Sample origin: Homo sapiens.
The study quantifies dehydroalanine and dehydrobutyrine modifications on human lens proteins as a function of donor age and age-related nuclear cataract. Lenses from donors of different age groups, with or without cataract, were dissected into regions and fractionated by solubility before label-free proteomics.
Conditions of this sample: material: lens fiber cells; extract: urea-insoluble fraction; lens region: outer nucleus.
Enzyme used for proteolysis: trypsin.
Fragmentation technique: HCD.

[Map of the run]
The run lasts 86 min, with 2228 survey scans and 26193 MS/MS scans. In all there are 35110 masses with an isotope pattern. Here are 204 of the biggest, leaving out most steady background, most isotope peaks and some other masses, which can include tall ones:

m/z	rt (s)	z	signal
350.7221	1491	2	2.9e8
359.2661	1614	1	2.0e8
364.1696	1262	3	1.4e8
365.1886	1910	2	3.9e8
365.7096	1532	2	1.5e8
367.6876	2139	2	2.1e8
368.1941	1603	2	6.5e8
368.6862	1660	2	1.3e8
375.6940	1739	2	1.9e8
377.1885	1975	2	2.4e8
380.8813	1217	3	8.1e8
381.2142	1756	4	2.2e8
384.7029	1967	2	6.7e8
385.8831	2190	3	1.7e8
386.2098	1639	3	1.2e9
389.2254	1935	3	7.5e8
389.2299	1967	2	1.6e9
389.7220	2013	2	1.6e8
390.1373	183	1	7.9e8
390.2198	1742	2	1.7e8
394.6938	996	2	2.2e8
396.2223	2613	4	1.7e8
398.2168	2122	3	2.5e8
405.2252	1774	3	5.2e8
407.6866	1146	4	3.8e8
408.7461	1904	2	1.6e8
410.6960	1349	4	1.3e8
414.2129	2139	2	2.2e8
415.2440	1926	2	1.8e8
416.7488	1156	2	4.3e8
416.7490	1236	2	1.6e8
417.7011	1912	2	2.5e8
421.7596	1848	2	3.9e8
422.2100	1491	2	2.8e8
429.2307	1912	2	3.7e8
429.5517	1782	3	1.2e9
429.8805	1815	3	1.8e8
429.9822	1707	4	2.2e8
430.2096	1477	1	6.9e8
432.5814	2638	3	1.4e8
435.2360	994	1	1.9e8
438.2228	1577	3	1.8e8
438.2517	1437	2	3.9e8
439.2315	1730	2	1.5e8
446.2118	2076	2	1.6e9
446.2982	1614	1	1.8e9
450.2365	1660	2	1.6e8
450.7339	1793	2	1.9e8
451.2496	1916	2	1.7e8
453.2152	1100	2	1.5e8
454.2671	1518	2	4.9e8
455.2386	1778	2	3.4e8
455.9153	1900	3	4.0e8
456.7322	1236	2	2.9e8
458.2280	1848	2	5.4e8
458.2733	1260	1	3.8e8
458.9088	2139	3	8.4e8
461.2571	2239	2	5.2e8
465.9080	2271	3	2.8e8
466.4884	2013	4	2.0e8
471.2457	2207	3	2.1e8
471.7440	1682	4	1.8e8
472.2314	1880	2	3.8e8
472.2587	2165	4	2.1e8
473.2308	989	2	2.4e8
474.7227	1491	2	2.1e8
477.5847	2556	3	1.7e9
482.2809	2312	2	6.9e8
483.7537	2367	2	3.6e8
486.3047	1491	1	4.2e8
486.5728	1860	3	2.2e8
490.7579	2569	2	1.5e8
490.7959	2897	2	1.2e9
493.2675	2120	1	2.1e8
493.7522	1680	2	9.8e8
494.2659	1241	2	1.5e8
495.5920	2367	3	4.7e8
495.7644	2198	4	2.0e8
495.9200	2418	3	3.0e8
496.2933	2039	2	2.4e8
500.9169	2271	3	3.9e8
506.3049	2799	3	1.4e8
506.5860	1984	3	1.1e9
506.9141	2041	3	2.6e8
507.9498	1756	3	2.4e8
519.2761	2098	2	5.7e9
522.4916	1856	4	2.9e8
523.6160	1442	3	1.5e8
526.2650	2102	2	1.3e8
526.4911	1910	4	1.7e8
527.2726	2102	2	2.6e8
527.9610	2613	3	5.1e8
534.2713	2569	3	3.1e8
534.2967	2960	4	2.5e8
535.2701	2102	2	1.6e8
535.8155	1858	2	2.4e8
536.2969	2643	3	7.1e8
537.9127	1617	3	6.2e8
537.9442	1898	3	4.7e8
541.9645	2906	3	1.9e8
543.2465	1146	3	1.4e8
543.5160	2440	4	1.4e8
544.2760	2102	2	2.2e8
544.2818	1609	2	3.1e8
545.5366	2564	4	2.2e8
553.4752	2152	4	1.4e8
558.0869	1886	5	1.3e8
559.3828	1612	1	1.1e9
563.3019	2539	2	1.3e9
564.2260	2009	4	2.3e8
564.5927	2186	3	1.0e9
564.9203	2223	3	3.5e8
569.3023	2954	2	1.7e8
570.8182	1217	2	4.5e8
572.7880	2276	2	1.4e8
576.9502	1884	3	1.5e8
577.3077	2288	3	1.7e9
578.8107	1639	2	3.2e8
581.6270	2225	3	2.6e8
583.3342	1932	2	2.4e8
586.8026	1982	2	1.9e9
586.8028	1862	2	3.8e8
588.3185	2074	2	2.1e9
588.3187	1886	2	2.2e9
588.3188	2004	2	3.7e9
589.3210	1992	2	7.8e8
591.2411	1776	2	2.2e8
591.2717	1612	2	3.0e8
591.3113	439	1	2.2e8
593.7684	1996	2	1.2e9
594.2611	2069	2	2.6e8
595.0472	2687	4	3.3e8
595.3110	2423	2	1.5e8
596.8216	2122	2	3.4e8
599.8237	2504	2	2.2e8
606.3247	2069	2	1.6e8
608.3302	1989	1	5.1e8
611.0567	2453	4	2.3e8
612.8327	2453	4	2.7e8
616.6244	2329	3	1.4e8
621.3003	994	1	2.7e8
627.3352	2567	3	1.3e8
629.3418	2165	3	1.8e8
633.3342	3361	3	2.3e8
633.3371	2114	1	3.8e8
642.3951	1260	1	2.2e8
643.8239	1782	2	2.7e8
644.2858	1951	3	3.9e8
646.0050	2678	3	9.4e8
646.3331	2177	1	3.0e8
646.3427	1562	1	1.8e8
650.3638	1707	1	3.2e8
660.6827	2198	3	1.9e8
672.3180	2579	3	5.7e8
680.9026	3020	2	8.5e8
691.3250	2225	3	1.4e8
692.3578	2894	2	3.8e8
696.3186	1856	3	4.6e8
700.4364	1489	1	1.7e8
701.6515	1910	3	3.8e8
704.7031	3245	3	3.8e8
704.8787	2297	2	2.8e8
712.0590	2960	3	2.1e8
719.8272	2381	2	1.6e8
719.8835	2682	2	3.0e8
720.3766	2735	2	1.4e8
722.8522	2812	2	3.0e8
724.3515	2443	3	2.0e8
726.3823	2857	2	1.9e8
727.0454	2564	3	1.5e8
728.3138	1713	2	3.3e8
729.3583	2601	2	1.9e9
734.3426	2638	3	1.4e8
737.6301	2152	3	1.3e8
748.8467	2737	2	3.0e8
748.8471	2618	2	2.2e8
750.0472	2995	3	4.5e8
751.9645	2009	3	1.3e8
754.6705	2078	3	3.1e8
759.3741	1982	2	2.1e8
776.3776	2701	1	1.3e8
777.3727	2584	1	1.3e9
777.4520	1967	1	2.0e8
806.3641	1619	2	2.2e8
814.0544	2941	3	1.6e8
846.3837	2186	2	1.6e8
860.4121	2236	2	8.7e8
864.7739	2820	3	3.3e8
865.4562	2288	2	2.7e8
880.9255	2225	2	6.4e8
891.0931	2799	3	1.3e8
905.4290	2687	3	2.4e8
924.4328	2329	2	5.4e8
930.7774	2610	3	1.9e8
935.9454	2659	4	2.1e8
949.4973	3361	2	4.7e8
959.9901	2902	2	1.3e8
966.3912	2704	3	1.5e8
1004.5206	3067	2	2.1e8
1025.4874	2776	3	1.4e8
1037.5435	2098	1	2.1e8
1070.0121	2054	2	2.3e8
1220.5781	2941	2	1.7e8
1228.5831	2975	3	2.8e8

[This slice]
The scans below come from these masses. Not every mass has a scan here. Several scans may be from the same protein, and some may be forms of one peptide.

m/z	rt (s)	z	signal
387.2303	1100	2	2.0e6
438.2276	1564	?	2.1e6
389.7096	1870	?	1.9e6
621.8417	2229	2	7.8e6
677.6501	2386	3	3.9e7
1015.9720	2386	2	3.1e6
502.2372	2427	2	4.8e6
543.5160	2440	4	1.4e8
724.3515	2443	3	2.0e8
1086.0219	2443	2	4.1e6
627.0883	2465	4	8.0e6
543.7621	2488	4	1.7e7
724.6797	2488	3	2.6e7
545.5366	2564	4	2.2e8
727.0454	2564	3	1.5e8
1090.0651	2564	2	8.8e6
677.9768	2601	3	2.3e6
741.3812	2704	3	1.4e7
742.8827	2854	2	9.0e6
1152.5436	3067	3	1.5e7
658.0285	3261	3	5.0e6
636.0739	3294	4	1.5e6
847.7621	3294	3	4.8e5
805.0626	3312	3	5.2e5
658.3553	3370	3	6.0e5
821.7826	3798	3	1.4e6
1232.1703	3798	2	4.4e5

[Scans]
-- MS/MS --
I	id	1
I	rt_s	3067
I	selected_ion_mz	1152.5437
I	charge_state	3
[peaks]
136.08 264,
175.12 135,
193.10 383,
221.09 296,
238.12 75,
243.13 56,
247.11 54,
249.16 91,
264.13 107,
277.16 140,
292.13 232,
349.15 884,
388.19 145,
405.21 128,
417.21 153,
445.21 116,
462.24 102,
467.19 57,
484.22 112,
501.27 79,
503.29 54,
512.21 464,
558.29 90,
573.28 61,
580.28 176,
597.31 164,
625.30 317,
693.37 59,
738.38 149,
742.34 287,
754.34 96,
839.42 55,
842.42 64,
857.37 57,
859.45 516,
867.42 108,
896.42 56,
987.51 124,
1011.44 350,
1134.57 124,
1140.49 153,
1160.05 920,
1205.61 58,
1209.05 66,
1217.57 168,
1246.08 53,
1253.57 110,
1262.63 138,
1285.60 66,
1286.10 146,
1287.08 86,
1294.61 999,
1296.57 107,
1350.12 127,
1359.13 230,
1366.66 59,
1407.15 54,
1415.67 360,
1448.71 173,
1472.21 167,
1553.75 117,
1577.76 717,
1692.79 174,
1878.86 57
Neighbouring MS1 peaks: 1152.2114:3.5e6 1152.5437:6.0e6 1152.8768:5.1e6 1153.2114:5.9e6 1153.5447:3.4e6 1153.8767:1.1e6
Peak labels: 1294.61 -> y21(2+), 1160.05 -> y18(2+), 349.15 -> b3, 1577.76 -> y13, 859.45 -> y7, 512.21 -> b4, 193.10 -> a2, 1415.67 -> y23(2+), 625.30 -> b5, 221.09 -> b2, 136.08 -> imm. Y, 292.13 -> internal-YQ, 1359.13 -> y22(2+), 1692.79 -> y14, 1448.71 -> y12, 1217.57 -> y19(2+), 1472.21 -> y24(2+), 597.31 -> a5, 738.38 -> b6, 1286.10 -> y21-NH3(2+), 277.16 -> internal-YL, 1262.63 -> y11, 175.12 -> y1, 405.21 -> internal-QYL, 1350.12 -> y22-H2O(2+), 987.51 -> y8, 1134.57 -> y9, 1553.75 -> y25(2+), 484.22 -> a4, 867.42 -> b7, 264.13 -> internal-YQ-CO, 249.16 -> internal-YL-CO, 1285.60 -> y21-H2O(2+), 1209.05 -> y19-NH3(2+), 842.42 -> y7-NH3, 573.28 -> internal-PGDFR, 1205.61 -> y10, 1878.86 -> y15, 243.13 -> internal-LE, 1407.15 -> y23-NH3(2+), 503.29 -> y4, 1246.08 -> y20(2+)
First choice: GYQYLLEPGDFRHWN(deam)EWGAFQPQMQSLR with an M+1 precursor, 0.90
Source protein: Beta-crystallin B1 (CRYBB1, P53674)

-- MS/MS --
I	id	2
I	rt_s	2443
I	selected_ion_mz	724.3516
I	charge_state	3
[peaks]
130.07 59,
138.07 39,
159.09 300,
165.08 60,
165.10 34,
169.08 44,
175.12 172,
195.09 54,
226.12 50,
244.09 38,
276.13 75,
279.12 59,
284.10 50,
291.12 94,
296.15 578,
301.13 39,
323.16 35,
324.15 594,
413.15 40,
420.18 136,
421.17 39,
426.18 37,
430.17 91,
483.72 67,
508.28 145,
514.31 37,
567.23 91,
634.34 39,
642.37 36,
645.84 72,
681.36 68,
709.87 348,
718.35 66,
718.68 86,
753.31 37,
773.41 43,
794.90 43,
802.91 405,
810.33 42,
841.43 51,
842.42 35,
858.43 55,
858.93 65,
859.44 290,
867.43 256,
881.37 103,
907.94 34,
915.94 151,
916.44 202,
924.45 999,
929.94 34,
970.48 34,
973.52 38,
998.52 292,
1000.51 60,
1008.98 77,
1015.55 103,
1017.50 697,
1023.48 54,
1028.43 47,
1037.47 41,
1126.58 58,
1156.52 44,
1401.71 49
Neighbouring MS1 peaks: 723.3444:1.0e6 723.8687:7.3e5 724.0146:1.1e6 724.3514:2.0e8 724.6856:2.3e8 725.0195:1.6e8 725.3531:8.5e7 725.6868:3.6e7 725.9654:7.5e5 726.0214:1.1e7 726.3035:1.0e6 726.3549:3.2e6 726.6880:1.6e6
Peak labels: 924.45 -> y15(2+), 1017.50 -> y16(2+), 324.15 -> b2, 296.15 -> a2, 802.91 -> y13(2+), 709.87 -> y12(2+), 159.09 -> imm. W, 998.52 -> y8-NH3, 867.43 -> y14(2+), 916.44 -> y15-NH3(2+) isotope, 175.12 -> y1, 915.94 -> y15-NH3(2+), 508.28 -> y8(2+), 420.18 -> b3-H2O, 1015.55 -> y8, 881.37 -> b7, 567.23 -> b4, 430.17 -> internal-WNE, 718.68 -> precursor-NH3(3+), 1008.98 -> y16-NH3(2+), 276.13 -> internal-FQ, 645.84 -> y10(2+), 681.36 -> y11(2+), 718.35 -> precursor-H2O(3+), 858.93 -> y14-H2O(2+) isotope, 1126.58 -> y9-NH3, 858.43 -> y14-H2O(2+), 226.12 -> internal-QP, 1401.71 -> y12-NH3, 1028.43 -> b8, 773.41 -> y6-NH3, 810.33 -> b6, 301.13 -> internal-WN, 244.09 -> internal-NE, 753.31 -> b5, 514.31 -> y4-NH3, 642.37 -> y5-NH3
First choice: HWNEWGAFQPQMQSLRR, 0.99
Source protein: Beta-crystallin B1 (CRYBB1, P53674)

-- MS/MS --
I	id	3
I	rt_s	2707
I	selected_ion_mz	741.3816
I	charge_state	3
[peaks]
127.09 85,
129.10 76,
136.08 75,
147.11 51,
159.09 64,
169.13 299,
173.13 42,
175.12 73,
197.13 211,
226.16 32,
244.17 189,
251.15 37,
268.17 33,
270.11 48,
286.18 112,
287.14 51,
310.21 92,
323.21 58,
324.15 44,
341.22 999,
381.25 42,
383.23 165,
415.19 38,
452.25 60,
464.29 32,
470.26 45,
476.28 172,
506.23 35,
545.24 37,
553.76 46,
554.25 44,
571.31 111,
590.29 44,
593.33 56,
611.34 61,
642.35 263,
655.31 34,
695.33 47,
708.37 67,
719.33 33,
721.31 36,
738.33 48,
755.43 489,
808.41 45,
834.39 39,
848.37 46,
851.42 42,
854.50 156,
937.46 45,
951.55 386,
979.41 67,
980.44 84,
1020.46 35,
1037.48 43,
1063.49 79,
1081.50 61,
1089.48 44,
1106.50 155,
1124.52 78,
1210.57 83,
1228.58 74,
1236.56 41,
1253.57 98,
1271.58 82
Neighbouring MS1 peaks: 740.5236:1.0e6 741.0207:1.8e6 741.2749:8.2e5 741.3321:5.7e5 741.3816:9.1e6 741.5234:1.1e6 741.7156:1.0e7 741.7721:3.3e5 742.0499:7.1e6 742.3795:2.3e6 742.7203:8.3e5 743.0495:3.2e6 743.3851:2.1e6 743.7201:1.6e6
Peak labels: 341.22 -> y3, 755.43 -> y7, 951.55 -> y9, 169.13 -> internal-PV-CO, 642.35 -> y6, 197.13 -> internal-PV, 244.17 -> y2, 476.28 -> y9(2+), 854.50 -> y8, 1106.50 -> b9-H2O, 286.18 -> internal-LAT, 571.31 -> y5, 1253.57 -> b10-H2O, 310.21 -> internal-PVL, 1271.58 -> b10, 1124.52 -> b9, 129.10 -> y1-H2O, 159.09 -> imm. W, 611.34 -> internal-PVLATE, 452.25 -> y4-H2O, 323.21 -> y3-H2O, 593.33 -> y11(2+), 287.14 -> b2, 147.11 -> y1, 738.33 -> b5, 270.11 -> b2-NH3, 553.76 -> b9-H2O(2+), 470.26 -> y4, 554.25 -> b9-NH3(2+), 324.15 -> internal-WH, 1037.48 -> b8, 381.25 -> internal-PVLA, 851.42 -> b6, 834.39 -> b6-NH3, 251.15 -> internal-HL, 721.31 -> b5-NH3, 1020.46 -> b8-NH3, 268.17 -> internal-LAT-H2O, 226.16 -> y2-H2O
First choice: DK(carb)QWHLEGSFPVLATEPPK, 0.85 / another sequence or form, 0.15
Source protein: Beta-crystallin B1 (CRYBB1, P53674)

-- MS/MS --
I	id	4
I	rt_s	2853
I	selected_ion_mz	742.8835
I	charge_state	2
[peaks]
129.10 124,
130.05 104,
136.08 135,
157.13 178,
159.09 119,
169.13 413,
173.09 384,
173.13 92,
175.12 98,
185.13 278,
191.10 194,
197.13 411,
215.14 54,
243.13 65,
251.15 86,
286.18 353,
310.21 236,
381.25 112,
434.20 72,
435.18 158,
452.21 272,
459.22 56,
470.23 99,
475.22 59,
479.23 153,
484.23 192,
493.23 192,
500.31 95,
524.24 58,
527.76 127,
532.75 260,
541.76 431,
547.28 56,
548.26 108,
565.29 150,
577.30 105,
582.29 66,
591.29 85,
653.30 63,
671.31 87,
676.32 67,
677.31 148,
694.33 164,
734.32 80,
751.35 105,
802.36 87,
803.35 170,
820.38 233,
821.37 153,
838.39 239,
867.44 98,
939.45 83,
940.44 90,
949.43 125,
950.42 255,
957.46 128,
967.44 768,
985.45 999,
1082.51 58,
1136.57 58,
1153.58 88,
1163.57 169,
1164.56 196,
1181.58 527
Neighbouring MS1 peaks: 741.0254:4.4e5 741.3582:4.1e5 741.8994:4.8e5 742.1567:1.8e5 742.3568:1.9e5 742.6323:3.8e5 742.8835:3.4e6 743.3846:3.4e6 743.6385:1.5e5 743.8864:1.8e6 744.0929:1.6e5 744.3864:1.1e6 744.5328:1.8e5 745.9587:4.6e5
Peak labels: 985.45 -> b8, 967.44 -> b8-H2O, 1181.58 -> b10, 541.76 -> b9(2+), 169.13 -> internal-PV-CO, 197.13 -> internal-PV, 173.09 -> y2-H2O, 286.18 -> y3-H2O, 185.13 -> internal-LA, 452.21 -> b3, 532.75 -> b9-H2O(2+), 838.39 -> b7, 310.21 -> internal-PVL, 820.38 -> b7-H2O, 1164.56 -> b10-NH3, 191.10 -> y2, 484.23 -> b8-H2O(2+), 493.23 -> b8(2+), 157.13 -> internal-LA-CO, 1163.57 -> b10-H2O, 694.33 -> b5, 435.18 -> b3-NH3, 821.37 -> b7-NH3, 565.29 -> b4, 677.31 -> b5-NH3, 957.46 -> a8, 159.09 -> imm. W, 381.25 -> internal-PVLA, 548.26 -> b4-NH3, 751.35 -> b6, 500.31 -> y5, 1153.58 -> a10, 251.15 -> internal-HL, 591.29 -> b10(2+), 734.32 -> b6-NH3, 434.20 -> b3-H2O, 676.32 -> b5-H2O, 582.29 -> b10-H2O(2+), 243.13 -> internal-LE, 1082.51 -> b9, 547.28 -> b4-H2O, 215.14 -> internal-LE-CO
First choice: QWHLEGSFPVLAT, 0.99
Source protein: Beta-crystallin B1 (CRYBB1, P53674)

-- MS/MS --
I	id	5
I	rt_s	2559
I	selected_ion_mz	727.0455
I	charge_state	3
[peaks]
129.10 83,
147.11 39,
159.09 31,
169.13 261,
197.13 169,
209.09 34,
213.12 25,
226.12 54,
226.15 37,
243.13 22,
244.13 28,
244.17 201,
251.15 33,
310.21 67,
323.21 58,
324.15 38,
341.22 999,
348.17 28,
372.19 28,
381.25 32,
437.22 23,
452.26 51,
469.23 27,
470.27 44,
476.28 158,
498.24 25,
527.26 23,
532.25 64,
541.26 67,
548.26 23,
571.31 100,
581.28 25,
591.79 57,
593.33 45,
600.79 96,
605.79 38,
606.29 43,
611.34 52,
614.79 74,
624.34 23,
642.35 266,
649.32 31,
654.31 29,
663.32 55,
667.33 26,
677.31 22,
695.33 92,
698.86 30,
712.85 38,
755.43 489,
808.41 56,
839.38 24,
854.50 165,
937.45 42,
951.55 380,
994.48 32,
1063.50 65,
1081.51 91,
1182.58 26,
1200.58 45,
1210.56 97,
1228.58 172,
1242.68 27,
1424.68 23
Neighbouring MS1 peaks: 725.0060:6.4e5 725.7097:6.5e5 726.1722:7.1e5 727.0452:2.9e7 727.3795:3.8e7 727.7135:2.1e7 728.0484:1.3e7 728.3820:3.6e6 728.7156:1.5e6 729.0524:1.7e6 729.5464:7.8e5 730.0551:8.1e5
Compared with scan 3, the neutral mass is about 43.01 Da lighter. The peaks in common include that scan's y4, y5, y6, y7, y8, y9, y9(2+) and y11(2+). Shifted by that mass: scan 3's b2 to 244.13, b5 to 695.33, b6 to 808.41, b8 to 994.48, b9 to 1081.51.
Peak labels: 341.22 -> y3, 755.43 -> y7, 951.55 -> y9, 642.35 -> y6, 169.13 -> internal-PV-CO, 244.17 -> y2, 1228.58 -> b10, 197.13 -> internal-PV, 854.50 -> y8, 476.28 -> y9(2+), 571.31 -> y5, 1210.56 -> b10-H2O, 695.33 -> b5, 1081.51 -> b9, 129.10 -> y1-H2O, 614.79 -> b10(2+), 541.26 -> b9(2+), 310.21 -> internal-PVL, 1063.50 -> b9-H2O, 532.25 -> b9-H2O(2+), 323.21 -> y3-H2O, 808.41 -> b6, 663.32 -> b11(2+), 226.12 -> b2-H2O, 611.34 -> internal-PVLATE, 452.26 -> y4-H2O, 1200.58 -> a10, 593.33 -> y11(2+), 470.27 -> y4, 606.29 -> b10-H2O(2+) isotope, 937.45 -> b7, 147.11 -> y1, 324.15 -> internal-WH, 712.85 -> b12(2+), 605.79 -> b10-H2O(2+), 226.15 -> y2-H2O, 251.15 -> internal-HL, 381.25 -> internal-PVLA, 994.48 -> b8, 159.09 -> imm. W, 654.31 -> b11-H2O(2+), 372.19 -> b3, 348.17 -> b5(2+), 244.13 -> b2, 469.23 -> b7(2+), 1242.68 -> y12, 667.33 -> a5, 624.34 -> y6-H2O, 243.13 -> internal-LE
First choice: DKQWHLEGSFPVLATEPPK, 0.99
Source protein: Beta-crystallin B1 (CRYBB1, P53674)

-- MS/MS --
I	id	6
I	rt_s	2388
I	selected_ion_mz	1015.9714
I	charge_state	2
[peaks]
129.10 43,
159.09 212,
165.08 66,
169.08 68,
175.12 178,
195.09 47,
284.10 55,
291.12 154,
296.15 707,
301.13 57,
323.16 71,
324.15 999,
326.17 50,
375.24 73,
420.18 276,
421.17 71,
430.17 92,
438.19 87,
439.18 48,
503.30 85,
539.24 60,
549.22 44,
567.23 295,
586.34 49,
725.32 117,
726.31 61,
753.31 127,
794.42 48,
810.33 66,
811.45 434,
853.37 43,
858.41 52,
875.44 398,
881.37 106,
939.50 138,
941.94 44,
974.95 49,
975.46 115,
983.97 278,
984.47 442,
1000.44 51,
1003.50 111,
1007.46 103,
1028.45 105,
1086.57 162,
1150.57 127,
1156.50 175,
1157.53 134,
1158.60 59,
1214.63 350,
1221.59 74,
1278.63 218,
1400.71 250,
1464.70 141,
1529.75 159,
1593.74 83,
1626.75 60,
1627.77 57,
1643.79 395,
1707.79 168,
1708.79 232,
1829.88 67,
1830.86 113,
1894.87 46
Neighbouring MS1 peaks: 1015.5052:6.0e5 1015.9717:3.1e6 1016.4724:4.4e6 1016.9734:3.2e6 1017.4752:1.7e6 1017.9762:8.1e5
Compared with scan 2, the neutral mass is about 140.10 Da lighter. The peaks in common include scan 2's b2, b4, b5, b6, b7, b8 and y1. Moved by the same mass: scan 2's y8 to 875.44 (y7 here).
Peak labels: 324.15 -> b2, 296.15 -> a2, 984.47 -> precursor-CH4SO(2+) isotope, 811.45 -> y7-CH4SO, 875.44 -> y7, 1643.79 -> y14-CH4SO, 1214.63 -> y11-CH4SO, 567.23 -> b4, 983.97 -> precursor-CH4SO(2+), 420.18 -> b3-H2O, 1400.71 -> y12-CH4SO, 1708.79 -> y14 isotope, 1278.63 -> y11, 159.09 -> imm. W, 175.12 -> y1, 1156.50 -> b9, 1707.79 -> y14, 1086.57 -> y9-CH4SO, 1529.75 -> y13-CH4SO, 1464.70 -> y12, 939.50 -> y8-CH4SO, 1150.57 -> y9, 753.31 -> b5, 725.32 -> a5, 1003.50 -> y8, 881.37 -> b7, 1028.45 -> b8, 1007.46 -> precursor-NH3(2+), 430.17 -> internal-WNE, 438.19 -> b3, 503.30 -> y4, 1593.74 -> y13, 1221.59 -> y10, 375.24 -> y3, 1829.88 -> y15-CH4SO, 810.33 -> b6, 539.24 -> a4, 301.13 -> internal-WN, 858.41 -> y7-NH3, 1000.44 -> a8, 586.34 -> y5-CH4SO, 549.22 -> b4-H2O, 853.37 -> a7
First choice: HWNEWGAFQPQM(ox)QSLR, 0.99
Source protein: Beta-crystallin B1 (CRYBB1, P53674)

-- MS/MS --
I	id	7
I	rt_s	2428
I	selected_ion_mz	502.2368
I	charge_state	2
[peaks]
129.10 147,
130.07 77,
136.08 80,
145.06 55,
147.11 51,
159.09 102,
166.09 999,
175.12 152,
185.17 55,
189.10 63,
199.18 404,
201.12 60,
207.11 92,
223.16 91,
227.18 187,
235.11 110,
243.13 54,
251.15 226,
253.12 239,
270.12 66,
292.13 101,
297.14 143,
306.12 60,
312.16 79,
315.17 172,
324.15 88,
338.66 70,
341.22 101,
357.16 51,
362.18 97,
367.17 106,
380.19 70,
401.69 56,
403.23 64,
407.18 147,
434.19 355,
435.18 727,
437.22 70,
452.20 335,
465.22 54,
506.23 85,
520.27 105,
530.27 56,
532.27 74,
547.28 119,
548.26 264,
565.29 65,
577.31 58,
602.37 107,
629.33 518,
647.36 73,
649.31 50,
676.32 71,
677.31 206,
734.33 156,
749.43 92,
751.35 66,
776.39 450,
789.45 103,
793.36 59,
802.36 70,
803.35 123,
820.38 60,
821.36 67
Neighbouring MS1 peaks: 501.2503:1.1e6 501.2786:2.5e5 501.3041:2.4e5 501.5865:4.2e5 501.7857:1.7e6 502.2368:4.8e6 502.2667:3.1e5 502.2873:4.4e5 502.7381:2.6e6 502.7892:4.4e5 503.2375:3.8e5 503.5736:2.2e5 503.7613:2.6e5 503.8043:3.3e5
Relative to scan 4, the neutral mass is about 481.29 Da lighter. The peaks in common include that scan's b3, b4 and b6.
Peak labels: 166.09 -> y1, 435.18 -> b3-NH3, 434.19 -> b3-H2O, 452.20 -> b3, 548.26 -> b4-NH3, 253.12 -> y2, 251.15 -> internal-HL, 677.31 -> b5-NH3, 734.33 -> b6-NH3, 297.14 -> b2-H2O, 547.28 -> b4-H2O, 235.11 -> y2-H2O, 367.17 -> b6-H2O(2+), 159.09 -> imm. W, 292.13 -> y3-H2O, 362.18 -> internal-HLE-H2O, 223.16 -> internal-HL-CO, 324.15 -> internal-WH, 676.32 -> b5-H2O, 338.66 -> b5-H2O(2+), 380.19 -> internal-HLE, 821.36 -> b7-NH3, 751.35 -> b6, 565.29 -> b4, 820.38 -> b7-H2O, 145.06 -> internal-GS, 243.13 -> internal-LE
First choice: QWHLEGSF, 0.95
Source protein: Beta-crystallin B1 (CRYBB1, P53674)

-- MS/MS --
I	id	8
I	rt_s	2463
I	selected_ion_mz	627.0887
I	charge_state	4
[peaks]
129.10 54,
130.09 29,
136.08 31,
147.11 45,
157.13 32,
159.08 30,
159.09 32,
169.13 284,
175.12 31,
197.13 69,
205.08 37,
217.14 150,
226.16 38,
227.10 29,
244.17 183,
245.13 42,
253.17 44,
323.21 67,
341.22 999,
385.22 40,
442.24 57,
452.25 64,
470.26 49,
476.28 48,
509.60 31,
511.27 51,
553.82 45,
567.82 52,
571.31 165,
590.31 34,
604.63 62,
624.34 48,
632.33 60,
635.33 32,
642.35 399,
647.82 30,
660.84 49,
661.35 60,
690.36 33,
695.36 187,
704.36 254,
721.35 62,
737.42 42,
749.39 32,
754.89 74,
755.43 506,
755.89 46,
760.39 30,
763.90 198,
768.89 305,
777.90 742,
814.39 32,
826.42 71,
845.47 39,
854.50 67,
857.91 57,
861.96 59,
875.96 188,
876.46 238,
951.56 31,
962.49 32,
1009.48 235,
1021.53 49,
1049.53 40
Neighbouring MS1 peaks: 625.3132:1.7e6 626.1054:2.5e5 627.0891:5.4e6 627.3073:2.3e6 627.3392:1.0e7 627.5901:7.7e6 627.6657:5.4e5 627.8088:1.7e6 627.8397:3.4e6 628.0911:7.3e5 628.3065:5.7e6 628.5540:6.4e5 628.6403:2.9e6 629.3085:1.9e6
Peak labels: 341.22 -> y3, 777.90 -> b12(2+), 755.43 -> y7, 642.35 -> y6, 768.89 -> b12-H2O(2+), 169.13 -> internal-PV-CO, 704.36 -> b11(2+), 876.46 -> b14(2+) isotope, 875.96 -> b14(2+), 695.36 -> b11-H2O(2+), 244.17 -> y2, 571.31 -> y5, 826.42 -> b13(2+), 197.13 -> internal-PV, 854.50 -> y8, 323.21 -> y3-H2O, 452.25 -> y4-H2O, 632.33 -> b9(2+), 661.35 -> b10(2+) isotope, 129.10 -> y1-H2O, 567.82 -> b8(2+), 511.27 -> b7(2+), 1021.53 -> b7, 660.84 -> b10(2+), 470.26 -> y4, 476.28 -> y9(2+), 147.11 -> y1, 253.17 -> b2-NH3, 737.42 -> y7-H2O, 385.22 -> b3, 226.16 -> y2-H2O, 159.09 -> imm. W, 130.09 -> y1-NH3, 227.10 -> internal-EP
First choice: LRDKQWH(cam)LEGSFPVLATEPPK, 0.45 / LRD(cam)KQWHLEGSFPVLATEPPK, 0.15 / LRDK(cam)QWHLEGSFPVLATEPPK, 0.05 / (cam)-LRDKQWHLEGSFPVLATEPPK, 0.05 / another sequence or form, 0.30
Source protein: Beta-crystallin B1 (CRYBB1, P53674), if the peptide is right

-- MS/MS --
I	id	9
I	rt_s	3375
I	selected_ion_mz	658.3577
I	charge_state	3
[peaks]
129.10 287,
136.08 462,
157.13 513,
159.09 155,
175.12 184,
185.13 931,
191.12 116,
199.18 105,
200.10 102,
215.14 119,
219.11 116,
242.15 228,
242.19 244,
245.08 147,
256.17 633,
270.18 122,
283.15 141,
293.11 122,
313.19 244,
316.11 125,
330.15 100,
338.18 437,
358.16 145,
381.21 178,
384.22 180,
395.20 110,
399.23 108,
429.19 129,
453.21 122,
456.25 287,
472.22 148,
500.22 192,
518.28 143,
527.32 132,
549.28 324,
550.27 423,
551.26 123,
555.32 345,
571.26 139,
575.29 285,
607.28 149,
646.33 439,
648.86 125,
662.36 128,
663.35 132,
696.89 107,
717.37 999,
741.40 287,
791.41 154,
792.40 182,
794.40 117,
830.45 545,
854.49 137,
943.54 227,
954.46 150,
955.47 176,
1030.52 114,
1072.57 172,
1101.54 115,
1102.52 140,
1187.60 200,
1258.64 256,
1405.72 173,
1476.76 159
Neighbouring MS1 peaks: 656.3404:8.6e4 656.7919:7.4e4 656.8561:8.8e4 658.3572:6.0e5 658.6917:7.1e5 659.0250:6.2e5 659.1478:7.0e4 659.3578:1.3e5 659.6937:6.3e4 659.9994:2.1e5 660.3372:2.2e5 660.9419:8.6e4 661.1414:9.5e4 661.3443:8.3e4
Peak labels: 717.37 -> y7, 185.13 -> b2, 256.17 -> b3, 830.45 -> y8, 157.13 -> a2, 136.08 -> imm. Y, 646.33 -> y6, 129.10 -> y1-H2O, 575.29 -> y5, 1258.64 -> y12, 313.19 -> internal-ALQ, 242.15 -> internal-LQ, 943.54 -> y9, 1187.60 -> y11, 384.22 -> internal-AALQ, 381.21 -> y3, 1405.72 -> y13, 1072.57 -> y10, 1476.76 -> y14, 245.08 -> internal-DQ(deam), 518.28 -> y4, 429.19 -> internal-AGHY, 316.11 -> internal-ADQ(deam), 794.40 -> y15-NH3(2+), 191.12 -> internal-AF-CO, 219.11 -> internal-AF, 1030.52 -> b10, 200.10 -> internal-QA
First choice: IAALQAFADQ(deam)LIAAGHYAK, 0.99
Source protein: Spectrin alpha chain, non-erythrocytic 1 (SPTAN1, Q13813)

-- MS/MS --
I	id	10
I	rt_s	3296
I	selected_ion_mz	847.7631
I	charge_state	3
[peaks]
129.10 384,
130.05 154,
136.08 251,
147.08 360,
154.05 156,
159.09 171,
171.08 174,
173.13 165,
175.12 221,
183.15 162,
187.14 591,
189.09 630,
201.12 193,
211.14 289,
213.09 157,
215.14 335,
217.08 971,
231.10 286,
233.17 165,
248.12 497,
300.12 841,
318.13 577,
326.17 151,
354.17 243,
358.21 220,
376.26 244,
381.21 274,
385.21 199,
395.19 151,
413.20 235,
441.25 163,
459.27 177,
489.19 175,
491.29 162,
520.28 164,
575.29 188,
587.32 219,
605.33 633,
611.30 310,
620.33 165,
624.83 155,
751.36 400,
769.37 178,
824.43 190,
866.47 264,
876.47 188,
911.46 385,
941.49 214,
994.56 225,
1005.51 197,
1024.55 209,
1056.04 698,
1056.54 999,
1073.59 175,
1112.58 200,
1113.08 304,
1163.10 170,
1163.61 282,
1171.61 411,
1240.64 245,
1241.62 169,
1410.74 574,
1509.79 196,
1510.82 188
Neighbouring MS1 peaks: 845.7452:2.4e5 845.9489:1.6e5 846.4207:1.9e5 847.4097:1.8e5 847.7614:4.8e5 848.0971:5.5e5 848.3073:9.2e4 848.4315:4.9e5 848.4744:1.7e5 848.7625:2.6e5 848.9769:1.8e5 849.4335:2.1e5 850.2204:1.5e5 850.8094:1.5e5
Peak labels: 1056.54 -> y18(2+) isotope, 217.08 -> b2, 300.12 -> b3-H2O, 1056.04 -> y18(2+), 189.09 -> a2, 318.13 -> b3, 1410.74 -> y12, 129.10 -> y1-H2O, 1113.08 -> y19(2+) isotope, 1163.61 -> y20(2+) isotope, 866.47 -> y7, 1240.64 -> y10, 376.26 -> y3, 413.20 -> b4-H2O, 994.56 -> y8, 1112.58 -> y19(2+), 1005.51 -> y17(2+), 1509.79 -> y13, 876.47 -> y15(2+), 489.19 -> internal-TEEE, 1163.10 -> y20(2+), 620.33 -> y5, 491.29 -> y4
First choice: SETITEEELVGLMN(deam)KFVEDTKK, 0.95
Source protein: Carbonyl reductase [NADPH] 1 (CBR1, P16152)

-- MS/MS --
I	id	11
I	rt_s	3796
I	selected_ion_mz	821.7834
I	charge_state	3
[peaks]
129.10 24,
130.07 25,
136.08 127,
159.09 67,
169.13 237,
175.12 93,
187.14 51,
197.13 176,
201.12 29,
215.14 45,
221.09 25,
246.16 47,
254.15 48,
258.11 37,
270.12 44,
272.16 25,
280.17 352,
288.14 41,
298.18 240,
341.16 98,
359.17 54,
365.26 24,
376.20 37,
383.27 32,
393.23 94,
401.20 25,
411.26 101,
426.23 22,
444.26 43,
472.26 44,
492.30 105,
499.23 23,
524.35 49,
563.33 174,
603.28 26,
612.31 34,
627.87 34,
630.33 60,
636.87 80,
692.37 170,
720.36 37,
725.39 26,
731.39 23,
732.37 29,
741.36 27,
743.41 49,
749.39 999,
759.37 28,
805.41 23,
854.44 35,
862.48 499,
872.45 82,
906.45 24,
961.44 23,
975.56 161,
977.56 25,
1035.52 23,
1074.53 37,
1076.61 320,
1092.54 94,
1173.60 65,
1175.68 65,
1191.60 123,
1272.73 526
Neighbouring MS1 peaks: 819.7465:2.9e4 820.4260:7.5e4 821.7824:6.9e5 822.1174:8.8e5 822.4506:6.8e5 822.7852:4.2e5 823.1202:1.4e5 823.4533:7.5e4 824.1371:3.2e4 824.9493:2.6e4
Peak labels: 749.39 -> y7, 1272.73 -> y12, 862.48 -> y8, 280.17 -> internal-PVT-H2O, 1076.61 -> y10, 298.18 -> internal-PVT, 169.13 -> internal-VP-CO, 197.13 -> internal-VP, 563.33 -> y5, 692.37 -> y6, 975.56 -> y9, 136.08 -> imm. Y, 1191.60 -> b11, 492.30 -> y4, 411.26 -> internal-PVTL, 341.16 -> b3-H2O, 393.23 -> y3, 1092.54 -> b10, 175.12 -> y1, 872.45 -> b8, 636.87 -> y12(2+), 159.09 -> imm. W, 1173.60 -> b11-H2O, 1175.68 -> y11, 630.33 -> b6, 359.17 -> b3, 187.14 -> internal-TL-CO, 743.41 -> b7, 524.35 -> internal-PVTLI, 254.15 -> internal-GVP, 246.16 -> y2, 215.14 -> internal-TL, 472.26 -> b4, 270.12 -> b2-H2O, 444.26 -> a4, 288.14 -> b2, 1074.53 -> b10-H2O, 376.20 -> y3-NH3, 258.11 -> internal-GEA, 854.44 -> b8-H2O, 627.87 -> y12-H2O(2+), 612.31 -> b6-H2O, 201.12 -> internal-IS, 732.37 -> y7-NH3, 725.39 -> b7-H2O, 221.09 -> internal-YG, 401.20 -> internal-SALE, 272.16 -> internal-AIS, 1035.52 -> b9, 731.39 -> y7-H2O
First choice: WTAISALEYGVPVTLIGEAVFAR, 0.99
Source protein: 6-phosphogluconate dehydrogenase, decarboxylating (PGD, P52209)

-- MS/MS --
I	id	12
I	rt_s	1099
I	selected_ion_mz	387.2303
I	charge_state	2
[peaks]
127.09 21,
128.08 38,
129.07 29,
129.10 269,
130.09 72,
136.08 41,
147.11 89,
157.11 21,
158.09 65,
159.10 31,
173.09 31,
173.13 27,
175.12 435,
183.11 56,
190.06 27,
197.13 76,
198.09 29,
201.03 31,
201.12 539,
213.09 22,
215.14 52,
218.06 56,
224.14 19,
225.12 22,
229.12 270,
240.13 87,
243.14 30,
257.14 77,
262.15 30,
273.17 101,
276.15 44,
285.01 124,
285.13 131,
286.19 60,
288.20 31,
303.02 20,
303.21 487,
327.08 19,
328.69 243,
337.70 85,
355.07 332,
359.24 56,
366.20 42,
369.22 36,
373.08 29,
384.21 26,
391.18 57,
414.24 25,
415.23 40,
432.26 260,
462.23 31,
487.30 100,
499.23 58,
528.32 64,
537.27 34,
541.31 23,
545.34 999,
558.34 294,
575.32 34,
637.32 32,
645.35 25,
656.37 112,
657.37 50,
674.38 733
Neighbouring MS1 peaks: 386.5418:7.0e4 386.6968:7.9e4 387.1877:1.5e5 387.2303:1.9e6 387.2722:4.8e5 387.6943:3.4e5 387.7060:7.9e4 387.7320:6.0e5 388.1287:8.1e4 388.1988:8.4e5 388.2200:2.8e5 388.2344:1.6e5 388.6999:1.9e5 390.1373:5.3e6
Peak labels: 545.34 -> y5, 201.12 -> a2, 175.12 -> y1, 229.12 -> b2, 273.17 -> y5(2+), 158.09 -> y1-NH3, 528.32 -> y5-NH3, 359.24 -> y3, 288.20 -> y2, 157.11 -> y1-H2O
First choice: EVVSALR, 0.20 / VEIGSRL, 0.10 / another sequence or form, 0.70

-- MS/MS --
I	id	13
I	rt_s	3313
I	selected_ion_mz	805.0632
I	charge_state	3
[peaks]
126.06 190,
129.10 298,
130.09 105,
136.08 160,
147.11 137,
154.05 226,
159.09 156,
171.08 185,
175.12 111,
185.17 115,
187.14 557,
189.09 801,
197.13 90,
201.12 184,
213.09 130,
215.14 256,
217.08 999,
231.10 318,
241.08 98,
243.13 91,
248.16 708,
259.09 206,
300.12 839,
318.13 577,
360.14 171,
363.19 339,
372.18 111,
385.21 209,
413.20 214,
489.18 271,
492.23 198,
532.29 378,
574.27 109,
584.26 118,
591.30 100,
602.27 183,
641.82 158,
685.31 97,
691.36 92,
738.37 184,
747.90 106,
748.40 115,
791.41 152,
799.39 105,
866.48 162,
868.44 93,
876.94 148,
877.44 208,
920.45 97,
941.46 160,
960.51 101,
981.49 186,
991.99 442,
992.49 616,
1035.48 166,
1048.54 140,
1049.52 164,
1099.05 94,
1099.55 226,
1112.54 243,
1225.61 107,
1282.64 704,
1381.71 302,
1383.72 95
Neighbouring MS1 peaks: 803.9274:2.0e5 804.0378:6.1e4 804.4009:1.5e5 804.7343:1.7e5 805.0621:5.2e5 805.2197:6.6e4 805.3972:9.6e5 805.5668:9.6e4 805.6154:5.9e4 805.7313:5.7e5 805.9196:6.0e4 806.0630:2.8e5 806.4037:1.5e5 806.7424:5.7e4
Relative to scan 10, the neutral mass is about 128.10 Da lighter. The peaks in common include that scan's b2 and b3. Moved by the same mass: scan 10's y3 to 248.16 (y2 here), y4 to 363.19 (y3 here), y5 to 492.23 (y4 here), y7 to 738.37 (y6 here), y10 to 1112.54 (y9 here).
Peak labels: 217.08 -> b2, 300.12 -> b3-H2O, 189.09 -> a2, 248.16 -> y2, 1282.64 -> y11, 992.49 -> y17(2+) isotope, 318.13 -> b3, 187.14 -> internal-TI-CO, 991.99 -> y17(2+), 363.19 -> y3, 231.10 -> internal-ET, 1381.71 -> y12, 129.10 -> y1-H2O, 489.18 -> internal-TEEE, 215.14 -> internal-TI, 1112.54 -> y9, 1099.55 -> y19(2+) isotope, 413.20 -> b4-H2O, 877.44 -> y15(2+) isotope, 259.09 -> internal-EE, 492.23 -> y4, 981.49 -> y8, 738.37 -> y6, 360.14 -> internal-TEE, 941.46 -> y16(2+), 641.82 -> y11(2+), 876.94 -> y15(2+), 1048.54 -> y18(2+), 147.11 -> y1, 213.09 -> internal-ET-H2O, 748.40 -> y13(2+) isotope, 372.18 -> internal-EEL, 574.27 -> y5-NH3, 1225.61 -> y10, 747.90 -> y13(2+), 130.09 -> y1-NH3, 799.39 -> precursor-NH3(3+), 591.30 -> y5, 241.08 -> internal-EE-H2O, 1099.05 -> y19(2+), 691.36 -> y12(2+), 243.13 -> internal-EL, 197.13 -> internal-TI-H2O
First choice: SETITEEELVGLMN(deam)KFVEDTK, 0.99
Source protein: Carbonyl reductase [NADPH] 1 (CBR1, P16152)

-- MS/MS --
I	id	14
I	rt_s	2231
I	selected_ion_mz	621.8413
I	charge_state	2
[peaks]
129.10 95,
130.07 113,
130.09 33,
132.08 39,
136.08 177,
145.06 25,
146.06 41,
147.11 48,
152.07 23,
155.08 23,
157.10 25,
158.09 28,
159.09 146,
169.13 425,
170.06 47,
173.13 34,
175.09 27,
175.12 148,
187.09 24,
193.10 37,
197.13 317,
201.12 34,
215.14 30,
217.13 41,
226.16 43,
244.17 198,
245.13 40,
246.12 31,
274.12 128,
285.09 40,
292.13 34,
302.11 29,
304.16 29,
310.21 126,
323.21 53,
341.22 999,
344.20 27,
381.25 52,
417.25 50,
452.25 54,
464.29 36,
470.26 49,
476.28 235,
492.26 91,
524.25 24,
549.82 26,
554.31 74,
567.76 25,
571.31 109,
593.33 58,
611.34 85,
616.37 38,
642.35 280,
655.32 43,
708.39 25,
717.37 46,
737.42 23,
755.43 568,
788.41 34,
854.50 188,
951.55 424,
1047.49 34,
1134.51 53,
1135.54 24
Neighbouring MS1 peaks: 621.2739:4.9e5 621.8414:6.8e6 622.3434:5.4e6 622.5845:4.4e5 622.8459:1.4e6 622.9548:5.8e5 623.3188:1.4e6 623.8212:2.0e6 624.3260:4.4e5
Against scan 5, the neutral mass is about 936.45 Da lighter. The peaks in common include that scan's y4, y5, y6, y7, y8, y9, y9(2+) and y11(2+). Shifted by that mass: scan 5's b9 to 145.06 (b2 here), b10 to 292.13 (b3 here).
Peak labels: 341.22 -> y3, 755.43 -> y7, 169.13 -> internal-PV-CO, 951.55 -> y9, 197.13 -> internal-PV, 642.35 -> y6, 476.28 -> y9(2+), 244.17 -> y2, 854.50 -> y8, 274.12 -> b3-H2O, 310.21 -> internal-PVL, 571.31 -> y5, 129.10 -> y1-H2O, 611.34 -> internal-PVLATE, 593.33 -> y11(2+), 452.25 -> y4-H2O, 323.21 -> y3-H2O, 381.25 -> internal-PVLA, 470.26 -> y4, 147.11 -> y1, 226.16 -> y2-H2O, 217.13 -> internal-FP-CO, 245.13 -> internal-FP, 292.13 -> b3, 130.09 -> y1-NH3, 344.20 -> internal-FPV, 549.82 -> y10(2+), 145.06 -> b2, 737.42 -> y7-H2O
First choice: GSFPVLATEPPK, 0.99
Source protein: Beta-crystallin B1 (CRYBB1, P53674)

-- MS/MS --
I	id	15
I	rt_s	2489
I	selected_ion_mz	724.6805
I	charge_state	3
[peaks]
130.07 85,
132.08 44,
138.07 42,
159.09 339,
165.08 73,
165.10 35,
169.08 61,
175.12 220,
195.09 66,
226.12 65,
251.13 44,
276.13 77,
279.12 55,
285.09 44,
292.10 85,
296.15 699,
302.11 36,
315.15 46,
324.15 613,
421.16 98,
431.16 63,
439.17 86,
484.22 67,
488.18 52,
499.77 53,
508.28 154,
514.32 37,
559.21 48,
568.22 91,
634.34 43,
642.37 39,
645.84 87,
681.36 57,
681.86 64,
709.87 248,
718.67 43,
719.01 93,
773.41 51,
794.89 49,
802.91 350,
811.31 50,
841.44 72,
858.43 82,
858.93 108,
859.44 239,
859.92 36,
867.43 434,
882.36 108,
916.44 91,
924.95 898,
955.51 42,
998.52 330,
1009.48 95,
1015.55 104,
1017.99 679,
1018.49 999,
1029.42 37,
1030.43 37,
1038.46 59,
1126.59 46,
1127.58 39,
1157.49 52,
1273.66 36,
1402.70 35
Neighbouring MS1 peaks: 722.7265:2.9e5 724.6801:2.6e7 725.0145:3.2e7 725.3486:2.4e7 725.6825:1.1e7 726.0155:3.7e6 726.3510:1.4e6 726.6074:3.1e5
Against scan 2, this peptide measures about 0.99 Da heavier. Recurring here: scan 2's y1, y8, y8(2+), y10(2+), y11(2+), y12(2+), y13(2+) and y14(2+). Moved by the same mass, divided by the ion's charge: that scan's b4 to 568.22, b6 to 811.31, b7 to 882.36, b8 to 1029.42, y15(2+) to 924.95.
Peak labels: 1018.49 -> y16(2+) isotope, 924.95 -> y15(2+), 296.15 -> a2, 1017.99 -> y16(2+), 324.15 -> b2, 867.43 -> y14(2+), 802.91 -> y13(2+), 159.09 -> imm. W, 998.52 -> y8-NH3, 709.87 -> y12(2+), 175.12 -> y1, 508.28 -> y8(2+), 858.93 -> y14-NH3(2+), 882.36 -> b7, 1015.55 -> y8, 421.16 -> b3-H2O, 1009.48 -> y16-NH3(2+), 719.01 -> precursor-NH3(3+), 568.22 -> b4, 916.44 -> y15-NH3(2+), 645.84 -> y10(2+), 439.17 -> b3, 858.43 -> y14-H2O(2+), 276.13 -> internal-FQ, 226.12 -> internal-QP, 681.86 -> y11(2+) isotope, 431.16 -> internal-WN(deam)E, 681.36 -> y11(2+), 499.77 -> y8-NH3(2+), 488.18 -> internal-N(deam)EWG, 1157.49 -> b9, 773.41 -> y6-NH3, 811.31 -> b6, 315.15 -> internal-WGA, 1126.59 -> y9-NH3, 718.67 -> precursor-H2O(3+), 642.37 -> y5-NH3, 1030.43 -> b8 isotope, 1029.42 -> b8, 514.32 -> y4-NH3, 302.11 -> internal-WN(deam), 1273.66 -> y10-NH3
First choice: HWN(deam)EWGAFQPQMQSLRR, 0.99
Source protein: Beta-crystallin B1 (CRYBB1, P53674)

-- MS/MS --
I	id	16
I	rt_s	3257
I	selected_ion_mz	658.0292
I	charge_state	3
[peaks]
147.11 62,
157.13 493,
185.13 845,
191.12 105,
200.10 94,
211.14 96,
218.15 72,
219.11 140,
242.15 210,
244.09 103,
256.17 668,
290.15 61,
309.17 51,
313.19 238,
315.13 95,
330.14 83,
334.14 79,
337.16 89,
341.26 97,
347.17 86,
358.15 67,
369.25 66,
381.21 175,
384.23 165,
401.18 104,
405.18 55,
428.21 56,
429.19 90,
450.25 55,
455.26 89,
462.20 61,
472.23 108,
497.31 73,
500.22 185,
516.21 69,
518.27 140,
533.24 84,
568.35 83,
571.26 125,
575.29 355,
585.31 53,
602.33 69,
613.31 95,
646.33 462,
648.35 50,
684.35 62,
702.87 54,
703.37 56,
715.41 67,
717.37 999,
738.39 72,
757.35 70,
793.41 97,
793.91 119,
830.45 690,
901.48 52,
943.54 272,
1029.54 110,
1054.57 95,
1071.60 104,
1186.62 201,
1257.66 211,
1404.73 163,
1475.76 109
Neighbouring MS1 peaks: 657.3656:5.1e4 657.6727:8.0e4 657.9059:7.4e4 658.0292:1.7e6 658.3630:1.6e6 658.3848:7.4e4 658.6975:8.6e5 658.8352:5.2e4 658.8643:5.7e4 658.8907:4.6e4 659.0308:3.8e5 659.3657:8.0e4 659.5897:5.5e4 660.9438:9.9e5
Compared with scan 9, this peptide measures about 0.99 Da lighter. Recurring here: that scan's b3, y3, y4, y5, y6, y7, y8 and y9. Shifted by that mass: that scan's b10 to 1029.54, y10 to 1071.60, y11 to 1186.62, y12 to 1257.66, y13 to 1404.73.
Peak labels: 717.37 -> y7, 185.13 -> b2, 830.45 -> y8, 256.17 -> b3, 157.13 -> a2, 646.33 -> y6, 575.29 -> y5, 943.54 -> y9, 313.19 -> internal-ALQ, 1257.66 -> y12, 242.15 -> internal-LQ, 1186.62 -> y11, 381.21 -> y3, 384.23 -> internal-AALQ, 1404.73 -> y13, 518.27 -> y4, 219.11 -> internal-AF, 793.91 -> y15-NH3(2+), 1029.54 -> b10, 1475.76 -> y14, 191.12 -> internal-AF-CO, 1071.60 -> y10, 244.09 -> internal-DQ, 793.41 -> y15-H2O(2+), 341.26 -> a4, 1054.57 -> y10-NH3, 315.13 -> internal-ADQ, 200.10 -> internal-QA, 429.19 -> internal-AGHY, 337.16 -> internal-AAGH, 347.17 -> internal-QAF, 568.35 -> b6, 334.14 -> internal-FAD, 497.31 -> b5, 738.39 -> y14(2+), 218.15 -> y2, 715.41 -> b7, 358.15 -> internal-GHY, 369.25 -> b4, 147.11 -> y1, 462.20 -> internal-FADQ, 290.15 -> internal-AFA, 428.21 -> internal-ADQL, 703.37 -> y13(2+) isotope, 405.18 -> internal-AFAD, 702.87 -> y13(2+), 901.48 -> b9
First choice: IAALQAFADQLIAAGHYAK, 0.99
Source protein: Spectrin alpha chain, non-erythrocytic 1 (SPTAN1, Q13813)

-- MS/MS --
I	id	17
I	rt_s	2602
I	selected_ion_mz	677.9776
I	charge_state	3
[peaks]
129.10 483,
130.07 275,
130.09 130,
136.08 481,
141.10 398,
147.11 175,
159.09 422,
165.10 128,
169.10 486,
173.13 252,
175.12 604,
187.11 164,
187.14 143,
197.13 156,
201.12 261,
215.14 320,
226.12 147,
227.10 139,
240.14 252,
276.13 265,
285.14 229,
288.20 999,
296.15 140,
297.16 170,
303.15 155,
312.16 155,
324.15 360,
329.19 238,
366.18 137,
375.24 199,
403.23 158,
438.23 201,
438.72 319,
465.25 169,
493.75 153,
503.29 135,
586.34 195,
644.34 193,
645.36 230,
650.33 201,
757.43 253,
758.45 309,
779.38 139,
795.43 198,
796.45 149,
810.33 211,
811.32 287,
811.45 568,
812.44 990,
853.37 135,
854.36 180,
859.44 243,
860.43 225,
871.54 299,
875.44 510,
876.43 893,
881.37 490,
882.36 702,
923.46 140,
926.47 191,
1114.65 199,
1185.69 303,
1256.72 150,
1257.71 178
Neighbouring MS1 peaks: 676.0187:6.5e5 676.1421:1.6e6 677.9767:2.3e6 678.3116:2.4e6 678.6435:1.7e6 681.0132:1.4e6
Peak labels: none made
First choice: unknown

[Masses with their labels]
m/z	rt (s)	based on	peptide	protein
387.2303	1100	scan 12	EVVSALR (only a guess)	-
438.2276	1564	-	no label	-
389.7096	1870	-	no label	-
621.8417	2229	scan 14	GSFPVLATEPPK	CRYBB1
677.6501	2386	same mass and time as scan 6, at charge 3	HWNEWGAFQPQM(ox)QSLR	CRYBB1
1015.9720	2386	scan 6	HWNEWGAFQPQM(ox)QSLR	CRYBB1
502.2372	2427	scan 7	QWHLEGSF	CRYBB1
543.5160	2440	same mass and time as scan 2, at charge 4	HWNEWGAFQPQMQSLRR	CRYBB1
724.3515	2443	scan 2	HWNEWGAFQPQMQSLRR	CRYBB1
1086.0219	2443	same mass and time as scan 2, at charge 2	HWNEWGAFQPQMQSLRR	CRYBB1
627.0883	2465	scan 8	LRDKQWH(cam)LEGSFPVLATEPPK (only a guess)	CRYBB1, if the peptide is right
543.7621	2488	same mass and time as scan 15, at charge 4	HWN(deam)EWGAFQPQMQSLRR	CRYBB1
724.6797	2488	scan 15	HWN(deam)EWGAFQPQMQSLRR	CRYBB1
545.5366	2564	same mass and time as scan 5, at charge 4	DKQWHLEGSFPVLATEPPK	CRYBB1
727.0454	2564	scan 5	DKQWHLEGSFPVLATEPPK	CRYBB1
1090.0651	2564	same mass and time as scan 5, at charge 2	DKQWHLEGSFPVLATEPPK	CRYBB1
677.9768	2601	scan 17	no label	-
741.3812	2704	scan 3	DK(carb)QWHLEGSFPVLATEPPK	CRYBB1
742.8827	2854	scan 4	QWHLEGSFPVLAT	CRYBB1
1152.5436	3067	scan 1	GYQYLLEPGDFRHWN(deam)EWGAFQPQMQSLR with an M+1 precursor	CRYBB1
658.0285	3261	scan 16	IAALQAFADQLIAAGHYAK	SPTAN1
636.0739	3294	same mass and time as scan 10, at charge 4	SETITEEELVGLMN(deam)KFVEDTKK	CBR1
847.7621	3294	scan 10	SETITEEELVGLMN(deam)KFVEDTKK	CBR1
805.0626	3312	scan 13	SETITEEELVGLMN(deam)KFVEDTK	CBR1
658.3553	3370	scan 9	IAALQAFADQ(deam)LIAAGHYAK	SPTAN1
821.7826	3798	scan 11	WTAISALEYGVPVTLIGEAVFAR	PGD
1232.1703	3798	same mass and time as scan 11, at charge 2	WTAISALEYGVPVTLIGEAVFAR	PGD

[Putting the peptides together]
- Scans 1, 2, 3, 4, 5, 6, 7, 14 and 15: 7 peptides of Beta-crystallin B1 (CRYBB1, P53674). These scans cover residues 203-231 and 234-252 of its 252 residues. Scan 8 may belong here too.
- Scans 10 and 13: 2 peptides of Carbonyl reductase [NADPH] 1 (CBR1, P16152). These scans cover residues 160-181 of its 277 residues.